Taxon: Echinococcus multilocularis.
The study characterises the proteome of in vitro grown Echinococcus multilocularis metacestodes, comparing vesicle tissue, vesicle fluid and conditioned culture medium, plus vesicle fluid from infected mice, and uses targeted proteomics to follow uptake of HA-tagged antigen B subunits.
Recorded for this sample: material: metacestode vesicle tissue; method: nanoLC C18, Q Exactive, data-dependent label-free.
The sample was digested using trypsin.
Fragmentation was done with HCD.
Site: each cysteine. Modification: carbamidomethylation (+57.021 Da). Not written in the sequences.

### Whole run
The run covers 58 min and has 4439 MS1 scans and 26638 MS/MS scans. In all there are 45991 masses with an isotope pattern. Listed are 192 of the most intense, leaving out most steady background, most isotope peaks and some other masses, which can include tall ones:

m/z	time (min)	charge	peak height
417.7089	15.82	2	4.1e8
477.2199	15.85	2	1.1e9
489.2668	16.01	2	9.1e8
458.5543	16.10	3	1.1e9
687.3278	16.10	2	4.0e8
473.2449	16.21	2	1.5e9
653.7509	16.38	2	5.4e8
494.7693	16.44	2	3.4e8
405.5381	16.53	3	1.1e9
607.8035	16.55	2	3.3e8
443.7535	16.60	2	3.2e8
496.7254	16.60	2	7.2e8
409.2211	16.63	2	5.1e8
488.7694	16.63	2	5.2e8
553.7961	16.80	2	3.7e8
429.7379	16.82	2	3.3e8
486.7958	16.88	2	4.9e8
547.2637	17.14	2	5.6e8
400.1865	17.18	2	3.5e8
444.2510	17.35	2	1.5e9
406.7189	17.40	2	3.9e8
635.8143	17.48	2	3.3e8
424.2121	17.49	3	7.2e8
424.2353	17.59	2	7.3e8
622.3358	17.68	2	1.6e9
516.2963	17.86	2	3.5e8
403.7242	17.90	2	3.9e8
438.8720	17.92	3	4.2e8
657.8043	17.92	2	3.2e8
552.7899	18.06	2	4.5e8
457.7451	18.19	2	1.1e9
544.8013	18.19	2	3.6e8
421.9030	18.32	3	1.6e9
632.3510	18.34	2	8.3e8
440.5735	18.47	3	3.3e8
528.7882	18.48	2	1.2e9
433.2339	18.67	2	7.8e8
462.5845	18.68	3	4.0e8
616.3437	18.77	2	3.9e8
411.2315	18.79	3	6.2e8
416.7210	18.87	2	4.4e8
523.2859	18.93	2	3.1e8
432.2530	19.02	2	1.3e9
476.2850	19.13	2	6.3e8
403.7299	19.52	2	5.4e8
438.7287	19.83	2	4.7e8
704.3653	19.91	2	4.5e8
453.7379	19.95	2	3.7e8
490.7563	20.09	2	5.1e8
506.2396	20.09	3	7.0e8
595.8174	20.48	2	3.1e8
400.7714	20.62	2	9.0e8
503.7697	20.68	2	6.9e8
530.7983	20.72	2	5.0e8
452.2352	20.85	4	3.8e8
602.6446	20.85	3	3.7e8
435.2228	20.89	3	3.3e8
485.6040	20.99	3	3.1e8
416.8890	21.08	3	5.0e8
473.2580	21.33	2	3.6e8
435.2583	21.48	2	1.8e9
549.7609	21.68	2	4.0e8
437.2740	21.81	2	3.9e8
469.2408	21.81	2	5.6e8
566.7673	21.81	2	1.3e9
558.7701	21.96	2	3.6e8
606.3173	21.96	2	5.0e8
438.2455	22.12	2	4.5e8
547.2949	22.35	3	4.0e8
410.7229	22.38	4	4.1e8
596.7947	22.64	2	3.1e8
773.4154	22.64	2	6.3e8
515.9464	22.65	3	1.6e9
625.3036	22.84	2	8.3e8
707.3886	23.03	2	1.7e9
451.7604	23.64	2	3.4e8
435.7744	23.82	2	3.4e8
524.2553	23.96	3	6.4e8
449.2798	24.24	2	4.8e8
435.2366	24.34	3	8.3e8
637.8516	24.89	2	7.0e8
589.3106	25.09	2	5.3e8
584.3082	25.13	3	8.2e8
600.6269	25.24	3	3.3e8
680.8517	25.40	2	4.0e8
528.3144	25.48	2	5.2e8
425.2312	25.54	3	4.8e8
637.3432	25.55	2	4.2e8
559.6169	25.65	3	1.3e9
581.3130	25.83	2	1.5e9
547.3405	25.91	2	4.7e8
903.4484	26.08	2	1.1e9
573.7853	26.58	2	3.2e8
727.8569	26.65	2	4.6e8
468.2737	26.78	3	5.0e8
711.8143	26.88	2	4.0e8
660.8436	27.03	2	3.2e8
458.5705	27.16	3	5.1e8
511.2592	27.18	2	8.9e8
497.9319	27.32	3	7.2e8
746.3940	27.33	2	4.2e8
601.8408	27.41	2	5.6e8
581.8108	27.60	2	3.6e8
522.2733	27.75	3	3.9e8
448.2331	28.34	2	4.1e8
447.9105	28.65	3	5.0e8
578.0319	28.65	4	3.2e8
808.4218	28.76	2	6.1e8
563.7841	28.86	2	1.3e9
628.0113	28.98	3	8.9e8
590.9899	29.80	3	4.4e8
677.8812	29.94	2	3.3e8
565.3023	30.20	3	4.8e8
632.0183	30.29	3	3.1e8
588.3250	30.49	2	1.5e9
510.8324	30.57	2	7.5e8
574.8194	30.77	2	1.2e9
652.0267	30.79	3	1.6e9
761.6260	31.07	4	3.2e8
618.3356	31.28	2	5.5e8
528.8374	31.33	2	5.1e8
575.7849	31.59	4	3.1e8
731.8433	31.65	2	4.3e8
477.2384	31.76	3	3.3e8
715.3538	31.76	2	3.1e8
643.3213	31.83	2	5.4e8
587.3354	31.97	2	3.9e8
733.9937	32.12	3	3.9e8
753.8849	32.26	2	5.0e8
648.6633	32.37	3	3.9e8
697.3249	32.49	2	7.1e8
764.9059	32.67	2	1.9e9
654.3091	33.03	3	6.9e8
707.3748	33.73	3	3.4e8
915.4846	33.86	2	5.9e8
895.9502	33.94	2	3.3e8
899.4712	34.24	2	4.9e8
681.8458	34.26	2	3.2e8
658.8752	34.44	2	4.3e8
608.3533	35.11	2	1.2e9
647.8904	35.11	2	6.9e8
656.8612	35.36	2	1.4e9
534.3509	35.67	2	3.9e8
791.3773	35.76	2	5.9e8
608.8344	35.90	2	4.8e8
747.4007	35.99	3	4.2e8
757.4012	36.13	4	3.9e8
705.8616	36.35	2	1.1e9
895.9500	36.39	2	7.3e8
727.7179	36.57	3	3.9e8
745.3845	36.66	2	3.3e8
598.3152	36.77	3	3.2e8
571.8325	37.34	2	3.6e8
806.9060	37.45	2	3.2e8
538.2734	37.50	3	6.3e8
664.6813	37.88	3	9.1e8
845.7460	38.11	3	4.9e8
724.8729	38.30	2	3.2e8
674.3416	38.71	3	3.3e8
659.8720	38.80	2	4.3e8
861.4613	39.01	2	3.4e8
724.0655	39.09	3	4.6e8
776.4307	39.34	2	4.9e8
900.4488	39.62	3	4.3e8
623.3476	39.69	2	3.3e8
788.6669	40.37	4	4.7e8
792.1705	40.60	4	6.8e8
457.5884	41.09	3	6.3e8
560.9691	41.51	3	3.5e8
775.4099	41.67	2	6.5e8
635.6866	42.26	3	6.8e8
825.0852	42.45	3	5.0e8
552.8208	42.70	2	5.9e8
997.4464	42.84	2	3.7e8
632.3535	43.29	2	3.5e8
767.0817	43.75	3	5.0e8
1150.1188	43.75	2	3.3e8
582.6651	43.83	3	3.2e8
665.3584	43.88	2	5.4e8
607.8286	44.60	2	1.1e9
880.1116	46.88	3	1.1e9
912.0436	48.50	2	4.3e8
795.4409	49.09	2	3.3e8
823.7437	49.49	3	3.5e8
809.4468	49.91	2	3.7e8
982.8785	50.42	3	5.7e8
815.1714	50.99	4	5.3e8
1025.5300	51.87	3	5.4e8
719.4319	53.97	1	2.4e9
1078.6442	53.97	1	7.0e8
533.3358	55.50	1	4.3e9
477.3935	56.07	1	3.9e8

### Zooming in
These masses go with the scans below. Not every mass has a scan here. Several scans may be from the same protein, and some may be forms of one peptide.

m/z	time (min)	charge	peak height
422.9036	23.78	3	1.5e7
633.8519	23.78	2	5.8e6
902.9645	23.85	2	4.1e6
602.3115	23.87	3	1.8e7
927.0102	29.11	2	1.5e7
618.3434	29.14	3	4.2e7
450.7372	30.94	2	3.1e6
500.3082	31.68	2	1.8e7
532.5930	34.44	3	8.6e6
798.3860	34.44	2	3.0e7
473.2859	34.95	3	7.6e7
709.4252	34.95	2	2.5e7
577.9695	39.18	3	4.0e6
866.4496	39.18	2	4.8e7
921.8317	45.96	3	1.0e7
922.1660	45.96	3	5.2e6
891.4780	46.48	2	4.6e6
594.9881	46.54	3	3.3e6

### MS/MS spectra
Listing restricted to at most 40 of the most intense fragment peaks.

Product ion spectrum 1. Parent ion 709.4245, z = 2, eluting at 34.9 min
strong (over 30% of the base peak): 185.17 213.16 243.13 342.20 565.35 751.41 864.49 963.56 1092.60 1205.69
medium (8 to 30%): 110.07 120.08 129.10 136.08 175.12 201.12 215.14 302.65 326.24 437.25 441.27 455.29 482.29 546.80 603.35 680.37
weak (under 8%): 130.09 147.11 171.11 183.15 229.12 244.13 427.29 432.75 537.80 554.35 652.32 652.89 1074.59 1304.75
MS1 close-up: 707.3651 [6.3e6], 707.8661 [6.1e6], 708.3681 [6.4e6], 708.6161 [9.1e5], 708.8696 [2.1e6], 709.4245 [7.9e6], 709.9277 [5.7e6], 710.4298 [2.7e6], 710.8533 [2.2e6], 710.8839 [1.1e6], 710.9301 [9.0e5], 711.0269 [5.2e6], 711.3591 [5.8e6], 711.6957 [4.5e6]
Matched peaks: 175.12 -> y1+ | 437.25 -> y3+ | 565.35 -> y4+ | 680.37 -> y5+ | 751.41 -> y6+ | 864.49 -> y7+ | 432.75 -> y7++ | 963.56 -> y8+ | 482.29 -> y8++ | 1092.60 -> y9+ | 546.80 -> y9++ | 1205.69 -> y10+ | 603.35 -> y10++ | 1304.75 -> y11+ | 652.89 -> y11++ | 213.16 -> b2+ | 326.24 -> b3+ | 455.29 -> b4+ | 554.35 -> b5+ | 1074.59 -> y9-H2O+ | 537.80 -> y9-H2O++ | 185.17 -> a2+ | 427.29 -> a4+ | 201.12 -> int(EV-CO) | 215.14 -> int(IE-CO) | 229.12 -> int(EV) | 243.13 -> int(IE) | 342.20 -> int(VIE) | 441.27 -> int(VIEV) | 136.08 -> imm Y
Candidate: IVIEVLADKYVR
Assignment confidence: almost certain, 99%
Not ruled out: nothing close

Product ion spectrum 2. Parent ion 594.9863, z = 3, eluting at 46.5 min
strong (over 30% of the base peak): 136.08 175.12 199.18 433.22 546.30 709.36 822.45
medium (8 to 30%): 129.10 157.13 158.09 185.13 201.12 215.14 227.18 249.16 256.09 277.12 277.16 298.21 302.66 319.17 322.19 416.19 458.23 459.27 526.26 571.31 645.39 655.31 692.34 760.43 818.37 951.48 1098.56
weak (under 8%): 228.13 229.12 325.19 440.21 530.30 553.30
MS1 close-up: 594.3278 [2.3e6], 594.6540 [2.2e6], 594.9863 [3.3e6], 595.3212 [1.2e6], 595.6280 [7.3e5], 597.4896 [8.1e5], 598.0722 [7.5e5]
Matched peaks: 175.12 -> y1+ | 319.17 -> y3+ | 433.22 -> y4+ | 546.30 -> y5+ | 709.36 -> y6+ | 822.45 -> y7+ | 951.48 -> y8+ | 1098.56 -> y9+ | 227.18 -> b2+ | 298.21 -> b3+ | 158.09 -> y1-NH3+ | 416.19 -> y4-NH3+ | 692.34 -> y6-NH3+ | 199.18 -> a2+ | 157.13 -> int(IA-CO) | 185.13 -> int(IA) | 201.12 -> int(LD-CO) | 228.13 -> int(LN) | 229.12 -> int(LD) | 249.16 -> int(IY-CO) | 277.12 -> int(FE) | 277.16 -> int(IY) | 136.08 -> imm Y
Candidate: IIALDSAFEIYLNGSR via the M+1 peak
Assignment confidence: almost certain, 99%
Not ruled out: nothing close

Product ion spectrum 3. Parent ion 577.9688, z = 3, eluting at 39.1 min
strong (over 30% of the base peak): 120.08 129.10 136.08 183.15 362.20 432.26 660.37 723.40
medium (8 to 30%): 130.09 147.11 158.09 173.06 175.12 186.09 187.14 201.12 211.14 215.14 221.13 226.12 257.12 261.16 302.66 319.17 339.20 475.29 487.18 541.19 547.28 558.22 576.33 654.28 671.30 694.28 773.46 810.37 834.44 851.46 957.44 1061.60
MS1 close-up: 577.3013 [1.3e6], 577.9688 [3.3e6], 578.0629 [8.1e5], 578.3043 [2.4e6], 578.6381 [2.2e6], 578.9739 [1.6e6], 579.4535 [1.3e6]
Matched peaks: 147.11 -> y1+ | 261.16 -> y2+ | 362.20 -> y3+ | 475.29 -> y4+ | 576.33 -> y5+ | 723.40 -> y6+ | 851.46 -> y7+ | 1061.60 -> y9+ | 173.06 -> b2+ | 487.18 -> b5+ | 558.22 -> b6+ | 671.30 -> b7+ | 129.10 -> y1-H2O+ | 130.09 -> y1-NH3+ | 834.44 -> y7-NH3+ | 541.19 -> b6-NH3+ | 654.28 -> b7-NH3+ | 158.09 -> int(NA-CO) | 183.15 -> int(LP-CO) | 186.09 -> int(NA) | 187.14 -> int(TL-CO) | 211.14 -> int(LP) | 215.14 -> int(TL) | 257.12 -> int(NAA) | 339.20 -> int(PLQ) | 120.08 -> imm F
Candidate: DGENAALPLQFTLTNK
Assignment confidence: almost certain, 99%
Not ruled out: nothing close
Apparently also in the isolation window: QSVHSGDVFILDLGSR, 3+, precursor 577.30. Ions: 175.12 -> y1+ | 319.17 -> y3+ | 432.26 -> y4+ | 547.28 -> y5+ | 660.37 -> y6+ | 810.37 -> b8+ | 957.44 -> b9+

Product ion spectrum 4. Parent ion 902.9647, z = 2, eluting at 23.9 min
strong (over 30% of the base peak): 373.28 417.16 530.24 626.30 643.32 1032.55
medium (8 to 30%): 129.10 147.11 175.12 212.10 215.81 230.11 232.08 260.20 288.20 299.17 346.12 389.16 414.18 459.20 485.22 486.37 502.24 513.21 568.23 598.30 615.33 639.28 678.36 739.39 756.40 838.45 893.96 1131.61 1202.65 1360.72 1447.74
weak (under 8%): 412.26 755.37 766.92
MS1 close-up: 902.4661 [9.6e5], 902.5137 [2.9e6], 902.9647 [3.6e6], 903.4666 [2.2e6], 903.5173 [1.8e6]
Matched peaks: 175.12 -> y1+ | 288.20 -> y2+ | 678.36 -> y5+ | 1032.55 -> y8+ | 1131.61 -> y9+ | 1202.65 -> y10+ | 1360.72 -> y12+ | 1447.74 -> y13+ | 230.11 -> b2+ | 212.10 -> b2-H2O+ | 755.37 -> b8-H2O+ | 893.96 -> precursor-H2O++
Candidate: QTQSGTAVPKENFEIR
Assignment confidence: almost certain, 99%
Not ruled out: nothing close

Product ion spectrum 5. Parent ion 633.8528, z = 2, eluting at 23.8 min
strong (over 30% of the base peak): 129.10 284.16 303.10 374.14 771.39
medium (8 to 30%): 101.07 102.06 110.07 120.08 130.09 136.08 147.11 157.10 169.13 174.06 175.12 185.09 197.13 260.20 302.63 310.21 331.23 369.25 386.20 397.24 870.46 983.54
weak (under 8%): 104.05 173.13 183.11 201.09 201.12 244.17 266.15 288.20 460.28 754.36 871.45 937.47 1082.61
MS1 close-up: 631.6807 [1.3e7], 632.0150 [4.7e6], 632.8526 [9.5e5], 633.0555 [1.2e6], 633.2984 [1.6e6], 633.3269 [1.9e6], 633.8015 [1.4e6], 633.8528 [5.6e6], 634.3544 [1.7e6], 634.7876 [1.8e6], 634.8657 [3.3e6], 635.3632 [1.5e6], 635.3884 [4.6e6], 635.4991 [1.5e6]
Matched peaks: 175.12 -> y1+ | 771.39 -> y7+ | 386.20 -> y7++ | 870.46 -> y8+ | 983.54 -> y9+ | 1082.61 -> y10+ | 185.09 -> b2+ | 284.16 -> b3+ | 397.24 -> b4+ | 754.36 -> y7-NH3+ | 266.15 -> b3-H2O+ | 157.10 -> a2+ | 369.25 -> a4+ | 169.13 -> int(PV-CO) | 197.13 -> int(PV) | 310.21 -> int(PVL) | 110.07 -> imm H | 120.08 -> imm F
Candidate: SPVLVPAHGSFR
Assignment confidence: highly likely, 90%
Not ruled out: nothing close

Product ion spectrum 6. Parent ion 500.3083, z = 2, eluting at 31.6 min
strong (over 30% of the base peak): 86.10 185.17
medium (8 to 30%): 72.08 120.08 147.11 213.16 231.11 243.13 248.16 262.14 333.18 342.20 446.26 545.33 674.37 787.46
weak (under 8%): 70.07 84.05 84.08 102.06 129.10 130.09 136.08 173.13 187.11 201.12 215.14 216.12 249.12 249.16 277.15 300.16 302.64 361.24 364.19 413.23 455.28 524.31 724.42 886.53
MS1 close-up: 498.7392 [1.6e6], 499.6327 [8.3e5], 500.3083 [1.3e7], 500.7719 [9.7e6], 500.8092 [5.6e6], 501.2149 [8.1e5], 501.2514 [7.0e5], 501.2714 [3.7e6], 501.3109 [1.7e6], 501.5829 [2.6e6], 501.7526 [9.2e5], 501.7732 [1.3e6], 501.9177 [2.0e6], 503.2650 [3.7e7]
Relative to scan 1, this peptide measures about 418.23 Da lighter. Recurring here: that scan's b2+ and b4+. Shifted by that mass: scan 1's y4+ to 147.11 (y1+ here), y5+ to 262.14 (y2+ here), y6+ to 333.18 (y3+ here), y7+ to 446.26 (y4+ here), y8+ to 545.33 (y5+ here).
Matched peaks: 147.11 -> y1+ | 262.14 -> y2+ | 333.18 -> y3+ | 446.26 -> y4+ | 545.33 -> y5+ | 674.37 -> y6+ | 787.46 -> y7+ | 886.53 -> y8+ | 213.16 -> b2+ | 455.28 -> b4+ | 129.10 -> y1-H2O+ | 130.09 -> y1-NH3+ | 185.17 -> a2+ | 215.14 -> int(IE-CO) | 243.13 -> int(IE) | 300.16 -> int(LAD) | 342.20 -> int(VIE) | 72.08 -> imm V | 84.05 -> imm E-H2O | 84.08 -> imm K-NH3 | 86.10 -> imm L/I | 102.06 -> imm E
Candidate: IVIEVLADK
Assignment confidence: almost certain, 99%
Not ruled out: nothing close

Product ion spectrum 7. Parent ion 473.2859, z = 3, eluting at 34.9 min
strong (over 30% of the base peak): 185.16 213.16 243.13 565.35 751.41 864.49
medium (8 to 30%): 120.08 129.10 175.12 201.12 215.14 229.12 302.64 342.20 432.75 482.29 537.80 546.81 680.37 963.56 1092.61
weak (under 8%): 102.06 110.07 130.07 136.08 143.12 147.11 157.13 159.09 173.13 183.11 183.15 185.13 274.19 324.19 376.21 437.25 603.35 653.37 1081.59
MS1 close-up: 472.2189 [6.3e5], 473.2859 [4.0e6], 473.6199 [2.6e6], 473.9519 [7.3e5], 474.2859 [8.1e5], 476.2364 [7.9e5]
Same neutral mass as scan 1, at another charge and at about the same time. The peaks in common include scan 1's y6+, y7+, y7++, y8+, y8++, y9+, y9++ and y10++.
Matched peaks: 175.12 -> y1+ | 274.19 -> y2+ | 437.25 -> y3+ | 565.35 -> y4+ | 680.37 -> y5+ | 751.41 -> y6+ | 376.21 -> y6++ | 864.49 -> y7+ | 432.75 -> y7++ | 963.56 -> y8+ | 482.29 -> y8++ | 1092.61 -> y9+ | 546.81 -> y9++ | 603.35 -> y10++ | 213.16 -> b2+ | 537.80 -> y9-H2O++ | 185.16 -> a2+ | 157.13 -> int(LA-CO) | 185.13 -> int(LA) | 201.12 -> int(EV-CO) | 215.14 -> int(IE-CO) | 229.12 -> int(EV) | 243.13 -> int(IE) | 324.19 -> int(VIE-H2O) | 342.20 -> int(VIE) | 102.06 -> imm E | 136.08 -> imm Y
Candidate: IVIEVLADKYVR
Assignment confidence: almost certain, 99%
Not ruled out: nothing close

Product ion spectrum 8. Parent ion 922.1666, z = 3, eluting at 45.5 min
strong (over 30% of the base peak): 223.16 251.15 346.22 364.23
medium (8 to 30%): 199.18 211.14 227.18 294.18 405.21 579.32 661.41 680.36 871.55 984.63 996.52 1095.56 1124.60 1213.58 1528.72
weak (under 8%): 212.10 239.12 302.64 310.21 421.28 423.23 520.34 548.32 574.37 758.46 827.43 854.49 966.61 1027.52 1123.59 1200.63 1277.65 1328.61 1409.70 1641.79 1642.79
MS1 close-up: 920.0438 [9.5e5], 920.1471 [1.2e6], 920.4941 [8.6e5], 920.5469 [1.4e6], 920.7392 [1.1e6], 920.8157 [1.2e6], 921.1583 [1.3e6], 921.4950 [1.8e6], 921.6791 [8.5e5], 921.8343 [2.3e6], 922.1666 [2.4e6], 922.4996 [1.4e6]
Matched peaks: 294.18 -> y2+ | 423.23 -> y3+ | 579.32 -> y5+ | 680.36 -> y6+ | 827.43 -> y7+ | 1027.52 -> y9+ | 1213.58 -> y11+ | 1328.61 -> y12+ | 1528.72 -> y14+ | 1641.79 -> y15+ | 251.15 -> b2+ | 364.23 -> b3+ | 574.37 -> b5+ | 984.63 -> b9+ | 661.41 -> b12++ | 405.21 -> y3-H2O+ | 346.22 -> b3-H2O+ | 966.61 -> b9-H2O+ | 223.16 -> a2+ | 199.18 -> int(LI-CO) | 211.14 -> int(IP) | 227.18 -> int(LI) | 239.12 -> int(TH) | 310.21 -> int(PLV) | 421.28 -> int(IPLP) | 548.32 -> int(PLVTH) | 1642.79 -> y15+ 13C
Candidate: HLIPLPLVTHISIDGEAEFTGVEFK via the M+2 peak
Assignment confidence: almost certain, 99%
Not ruled out: nothing close

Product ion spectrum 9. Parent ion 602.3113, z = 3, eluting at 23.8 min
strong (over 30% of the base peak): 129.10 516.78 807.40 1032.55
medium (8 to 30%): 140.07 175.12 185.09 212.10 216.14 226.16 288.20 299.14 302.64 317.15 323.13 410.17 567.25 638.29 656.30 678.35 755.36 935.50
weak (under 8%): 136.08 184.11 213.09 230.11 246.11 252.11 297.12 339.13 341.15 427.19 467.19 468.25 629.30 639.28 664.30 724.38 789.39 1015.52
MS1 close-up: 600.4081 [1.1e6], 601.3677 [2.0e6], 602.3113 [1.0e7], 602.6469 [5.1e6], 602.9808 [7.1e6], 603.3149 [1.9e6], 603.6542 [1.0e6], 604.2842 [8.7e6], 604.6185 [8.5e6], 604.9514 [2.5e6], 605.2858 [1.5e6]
Same neutral mass as scan 4, at another charge and at about the same time. The peaks in common include scan 4's b2+, y1+, y2+, y5+ and y8+.
Matched peaks: 175.12 -> y1+ | 288.20 -> y2+ | 678.35 -> y5+ | 807.40 -> y6+ | 935.50 -> y7+ | 468.25 -> y7++ | 1032.55 -> y8+ | 516.78 -> y8++ | 724.38 -> y13++ | 230.11 -> b2+ | 789.39 -> y6-H2O+ | 1015.52 -> y8-NH3+ | 212.10 -> b2-H2O+ | 213.09 -> b2-NH3+ | 341.15 -> b3-NH3+ | 427.19 -> b4-H2O+ | 656.30 -> b7-H2O+ | 226.16 -> int(PK) | 246.11 -> int(SGT) | 299.14 -> int(TQS-H2O) | 317.15 -> int(TQS)
Candidate: QTQSGTAVPKENFEIR
Assignment confidence: almost certain, 99%
Not ruled out: nothing close

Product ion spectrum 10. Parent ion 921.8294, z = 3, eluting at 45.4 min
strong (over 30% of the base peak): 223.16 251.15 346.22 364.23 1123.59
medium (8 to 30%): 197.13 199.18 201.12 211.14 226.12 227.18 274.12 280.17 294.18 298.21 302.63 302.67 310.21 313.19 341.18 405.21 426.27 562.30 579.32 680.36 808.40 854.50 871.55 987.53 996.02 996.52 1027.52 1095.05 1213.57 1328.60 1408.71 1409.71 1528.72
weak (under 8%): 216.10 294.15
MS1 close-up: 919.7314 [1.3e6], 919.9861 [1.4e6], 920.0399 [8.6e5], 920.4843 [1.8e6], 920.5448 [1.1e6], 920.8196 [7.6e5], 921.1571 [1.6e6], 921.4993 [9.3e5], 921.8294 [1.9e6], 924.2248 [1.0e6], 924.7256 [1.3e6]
Matched peaks: 294.18 -> y2+ | 579.32 -> y5+ | 680.36 -> y6+ | 1027.52 -> y9+ | 1213.57 -> y11+ | 1328.60 -> y12+ | 1528.72 -> y14+ | 1095.05 -> y20++ | 251.15 -> b2+ | 364.23 -> b3+ | 405.21 -> y3-H2O+ | 346.22 -> b3-H2O+ | 223.16 -> a2+ | 199.18 -> int(LI-CO) | 201.12 -> int(VT) | 211.14 -> int(IP) | 227.18 -> int(LI) | 310.21 -> int(PLV)
Candidate: HLIPLPLVTHISIDGEAEFTGVEFK via the M+1 peak
Assignment confidence: highly likely, 90%
Not ruled out: nothing close

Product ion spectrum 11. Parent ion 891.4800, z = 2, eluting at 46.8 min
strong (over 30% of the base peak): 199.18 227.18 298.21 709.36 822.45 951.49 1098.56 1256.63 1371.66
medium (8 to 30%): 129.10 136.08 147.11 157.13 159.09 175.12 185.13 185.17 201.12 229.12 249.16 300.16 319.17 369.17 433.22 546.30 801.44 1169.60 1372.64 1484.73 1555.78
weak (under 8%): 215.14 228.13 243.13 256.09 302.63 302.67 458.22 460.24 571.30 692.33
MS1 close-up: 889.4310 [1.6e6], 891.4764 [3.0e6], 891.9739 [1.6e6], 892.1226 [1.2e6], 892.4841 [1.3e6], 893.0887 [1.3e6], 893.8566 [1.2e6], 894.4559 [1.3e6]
Matched peaks: 175.12 -> y1+ | 319.17 -> y3+ | 433.22 -> y4+ | 546.30 -> y5+ | 709.36 -> y6+ | 822.45 -> y7+ | 951.49 -> y8+ | 1098.56 -> y9+ | 1169.60 -> y10+ | 1256.63 -> y11+ | 1371.66 -> y12+ | 1484.73 -> y13+ | 1555.78 -> y14+ | 227.18 -> b2+ | 298.21 -> b3+ | 692.33 -> y6-NH3+ | 199.18 -> a2+ | 157.13 -> int(IA-CO) | 185.13 -> int(IA) | 201.12 -> int(LD-CO) | 215.14 -> int(EI-CO) | 228.13 -> int(LN) | 229.12 -> int(LD) | 243.13 -> int(EI) | 300.16 -> int(ALD) | 136.08 -> imm Y
Candidate: IIALDSAFEIYLNGSR
Assignment confidence: almost certain, 99%
Not ruled out: nothing close

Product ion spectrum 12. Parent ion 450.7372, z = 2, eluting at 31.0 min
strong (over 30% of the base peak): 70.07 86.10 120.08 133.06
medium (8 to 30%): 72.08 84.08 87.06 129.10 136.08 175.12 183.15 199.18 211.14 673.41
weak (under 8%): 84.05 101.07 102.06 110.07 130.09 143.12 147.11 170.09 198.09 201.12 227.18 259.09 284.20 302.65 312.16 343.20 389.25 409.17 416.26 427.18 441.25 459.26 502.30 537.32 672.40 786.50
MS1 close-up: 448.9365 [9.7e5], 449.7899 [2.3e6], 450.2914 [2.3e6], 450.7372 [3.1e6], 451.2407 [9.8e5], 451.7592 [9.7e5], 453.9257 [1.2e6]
Matched peaks: nothing assigned
Candidate: no reliable match

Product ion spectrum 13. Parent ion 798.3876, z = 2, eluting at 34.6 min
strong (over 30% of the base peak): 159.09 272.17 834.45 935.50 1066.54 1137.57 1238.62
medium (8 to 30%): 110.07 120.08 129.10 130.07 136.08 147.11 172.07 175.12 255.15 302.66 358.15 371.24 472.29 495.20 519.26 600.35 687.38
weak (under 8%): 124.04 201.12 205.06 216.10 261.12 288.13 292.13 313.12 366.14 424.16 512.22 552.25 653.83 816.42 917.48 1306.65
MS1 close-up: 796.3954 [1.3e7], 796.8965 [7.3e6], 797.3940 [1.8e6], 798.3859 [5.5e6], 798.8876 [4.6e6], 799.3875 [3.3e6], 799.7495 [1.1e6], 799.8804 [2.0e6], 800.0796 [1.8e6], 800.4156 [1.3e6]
Matched peaks: 175.12 -> y1+ | 272.17 -> y2+ | 371.24 -> y3+ | 472.29 -> y4+ | 600.35 -> y5+ | 687.38 -> y6+ | 834.45 -> y7+ | 935.50 -> y8+ | 1066.54 -> y9+ | 1137.57 -> y10+ | 1238.62 -> y11+ | 172.07 -> b2+ | 358.15 -> b3+ | 255.15 -> y2-NH3+ | 917.48 -> y8-H2O+ | 512.22 -> b5-H2O+ | 201.12 -> int(TV) | 216.10 -> int(SQ) | 288.13 -> int(WT) | 120.08 -> imm F | 159.09 -> imm W
Candidate: GNWTAMTFSQTVPR
Assignment confidence: almost certain, 99%
Not ruled out: nothing close

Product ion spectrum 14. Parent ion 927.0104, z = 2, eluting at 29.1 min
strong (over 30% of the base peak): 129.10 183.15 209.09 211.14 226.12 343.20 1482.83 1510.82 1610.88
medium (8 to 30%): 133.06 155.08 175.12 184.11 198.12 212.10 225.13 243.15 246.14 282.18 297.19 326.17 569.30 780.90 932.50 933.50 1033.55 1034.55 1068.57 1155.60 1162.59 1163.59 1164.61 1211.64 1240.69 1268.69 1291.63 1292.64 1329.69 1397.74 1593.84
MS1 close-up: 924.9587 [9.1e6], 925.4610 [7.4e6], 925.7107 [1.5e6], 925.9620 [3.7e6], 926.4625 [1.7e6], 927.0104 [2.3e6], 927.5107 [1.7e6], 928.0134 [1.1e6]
Matched peaks: 133.06 -> y1+ | 246.14 -> y2+ | 343.20 -> y3+ | 1329.69 -> y12+ | 1610.88 -> y15+ | 243.15 -> b2+ | 1211.64 -> b11+ | 1397.74 -> b13+ | 1510.82 -> b14+ | 326.17 -> y3-NH3+ | 1593.84 -> y15-NH3+ | 225.13 -> b2-H2O+ | 226.12 -> b2-NH3+ | 1482.83 -> a14+ | 282.18 -> int(PAL) | 297.19 -> int(KPA)
Candidate: NKPALATTREEVSLPLN
Assignment confidence: highly likely, 90%
Not ruled out: nothing close

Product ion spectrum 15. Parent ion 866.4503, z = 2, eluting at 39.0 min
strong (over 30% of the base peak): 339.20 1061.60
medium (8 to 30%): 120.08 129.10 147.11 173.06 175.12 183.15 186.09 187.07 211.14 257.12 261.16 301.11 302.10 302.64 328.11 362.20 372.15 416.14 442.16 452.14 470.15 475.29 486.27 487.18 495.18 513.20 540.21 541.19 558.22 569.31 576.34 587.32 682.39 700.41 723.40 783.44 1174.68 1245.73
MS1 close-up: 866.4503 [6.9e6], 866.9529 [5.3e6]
The same neutral mass as scan 3, in a different charge state and at about the same time. Shared peaks include scan 3's b6+, y1+, y2+, y3+, y4+, y5+, y6+ and y9+.
Matched peaks: 147.11 -> y1+ | 261.16 -> y2+ | 362.20 -> y3+ | 475.29 -> y4+ | 576.34 -> y5+ | 723.40 -> y6+ | 1061.60 -> y9+ | 1174.68 -> y10+ | 1245.73 -> y11+ | 173.06 -> b2+ | 302.10 -> b3+ | 416.14 -> b4+ | 487.18 -> b5+ | 558.22 -> b6+ | 129.10 -> y1-H2O+ | 470.15 -> b5-NH3+ | 540.21 -> b6-H2O+ | 541.19 -> b6-NH3+ | 183.15 -> int(LP-CO) | 186.09 -> int(NA) | 187.07 -> int(GE) | 211.14 -> int(LP) | 257.12 -> int(NAA) | 301.11 -> int(GEN) | 339.20 -> int(PLQ) | 372.15 -> int(GENA) | 486.27 -> int(PLQF) | 587.32 -> int(PLQFT) | 120.08 -> imm F
Candidate: DGENAALPLQFTLTNK
Assignment confidence: almost certain, 99%
Not ruled out: nothing close

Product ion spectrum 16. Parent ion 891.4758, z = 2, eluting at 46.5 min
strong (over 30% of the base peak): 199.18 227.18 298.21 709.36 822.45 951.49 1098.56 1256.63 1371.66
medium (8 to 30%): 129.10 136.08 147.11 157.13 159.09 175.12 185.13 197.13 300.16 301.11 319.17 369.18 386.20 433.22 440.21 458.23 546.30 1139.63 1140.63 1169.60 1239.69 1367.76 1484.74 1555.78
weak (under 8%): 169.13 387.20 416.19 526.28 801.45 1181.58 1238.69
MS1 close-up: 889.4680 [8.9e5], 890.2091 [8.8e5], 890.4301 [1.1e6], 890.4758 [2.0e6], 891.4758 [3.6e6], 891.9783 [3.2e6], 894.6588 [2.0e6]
The same precursor as scan 11 and at about the same time. The peaks in common include that scan's y7+, y8+, y9+, y10+, y11+, y12+, y13+ and y14+.
Matched peaks: 175.12 -> y1+ | 319.17 -> y3+ | 433.22 -> y4+ | 546.30 -> y5+ | 709.36 -> y6+ | 822.45 -> y7+ | 951.49 -> y8+ | 1098.56 -> y9+ | 1169.60 -> y10+ | 1256.63 -> y11+ | 1371.66 -> y12+ | 1484.74 -> y13+ | 1555.78 -> y14+ | 227.18 -> b2+ | 298.21 -> b3+ | 416.19 -> y4-NH3+ | 199.18 -> a2+ | 157.13 -> int(IA-CO) | 185.13 -> int(IA) | 300.16 -> int(ALD) | 136.08 -> imm Y
Candidate: IIALDSAFEIYLNGSR
Assignment confidence: almost certain, 99%
Not ruled out: nothing close

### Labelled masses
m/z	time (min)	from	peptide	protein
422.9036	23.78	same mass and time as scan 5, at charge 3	SPVLVPAHGSFR	Galectin carbohydrate recognition domain (A0A087W1R9)
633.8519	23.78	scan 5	SPVLVPAHGSFR	Galectin carbohydrate recognition domain (A0A087W1R9)
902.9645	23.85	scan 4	QTQSGTAVPKENFEIR	Galectin carbohydrate recognition domain (A0A087W1R9)
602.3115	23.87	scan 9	QTQSGTAVPKENFEIR	Galectin carbohydrate recognition domain (A0A087W1R9)
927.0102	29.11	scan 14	NKPALATTREEVSLPLN	Galectin carbohydrate recognition domain (A0A087W1R9)
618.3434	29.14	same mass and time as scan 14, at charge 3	NKPALATTREEVSLPLN	Galectin carbohydrate recognition domain (A0A087W1R9)
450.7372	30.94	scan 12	unassigned	-
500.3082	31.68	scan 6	IVIEVLADK	Galectin carbohydrate recognition domain (A0A087W1R9)
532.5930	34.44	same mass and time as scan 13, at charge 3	GNWTAMTFSQTVPR	Galectin carbohydrate recognition domain (A0A087W1R9)
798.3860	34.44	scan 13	GNWTAMTFSQTVPR	Galectin carbohydrate recognition domain (A0A087W1R9)
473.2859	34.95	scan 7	IVIEVLADKYVR	Galectin carbohydrate recognition domain (A0A087W1R9)
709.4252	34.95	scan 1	IVIEVLADKYVR	Galectin carbohydrate recognition domain (A0A087W1R9)
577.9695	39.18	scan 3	DGENAALPLQFTLTNK	Galectin carbohydrate recognition domain (A0A087W1R9)
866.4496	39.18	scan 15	DGENAALPLQFTLTNK	Galectin carbohydrate recognition domain (A0A087W1R9)
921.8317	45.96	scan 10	HLIPLPLVTHISIDGEAEFTGVEFK via the M+1 peak	Galectin carbohydrate recognition domain (A0A087W1R9)
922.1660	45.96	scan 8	HLIPLPLVTHISIDGEAEFTGVEFK via the M+2 peak	Galectin carbohydrate recognition domain (A0A087W1R9)
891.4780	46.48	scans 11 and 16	IIALDSAFEIYLNGSR	Galectin carbohydrate recognition domain (A0A087W1R9)
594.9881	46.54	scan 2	IIALDSAFEIYLNGSR via the M+1 peak	Galectin carbohydrate recognition domain (A0A087W1R9)

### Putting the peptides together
- Scans 1, 2, 3, 4, 5, 6, 7, 8, 9, 10, 11, 13, 14, 15 and 16: 9 peptides of Galectin carbohydrate recognition domain (EmuJ_000226500, A0A087W1R9). These scans cover residues 41-114, 120-144 and 192-220 of its 1291 residues.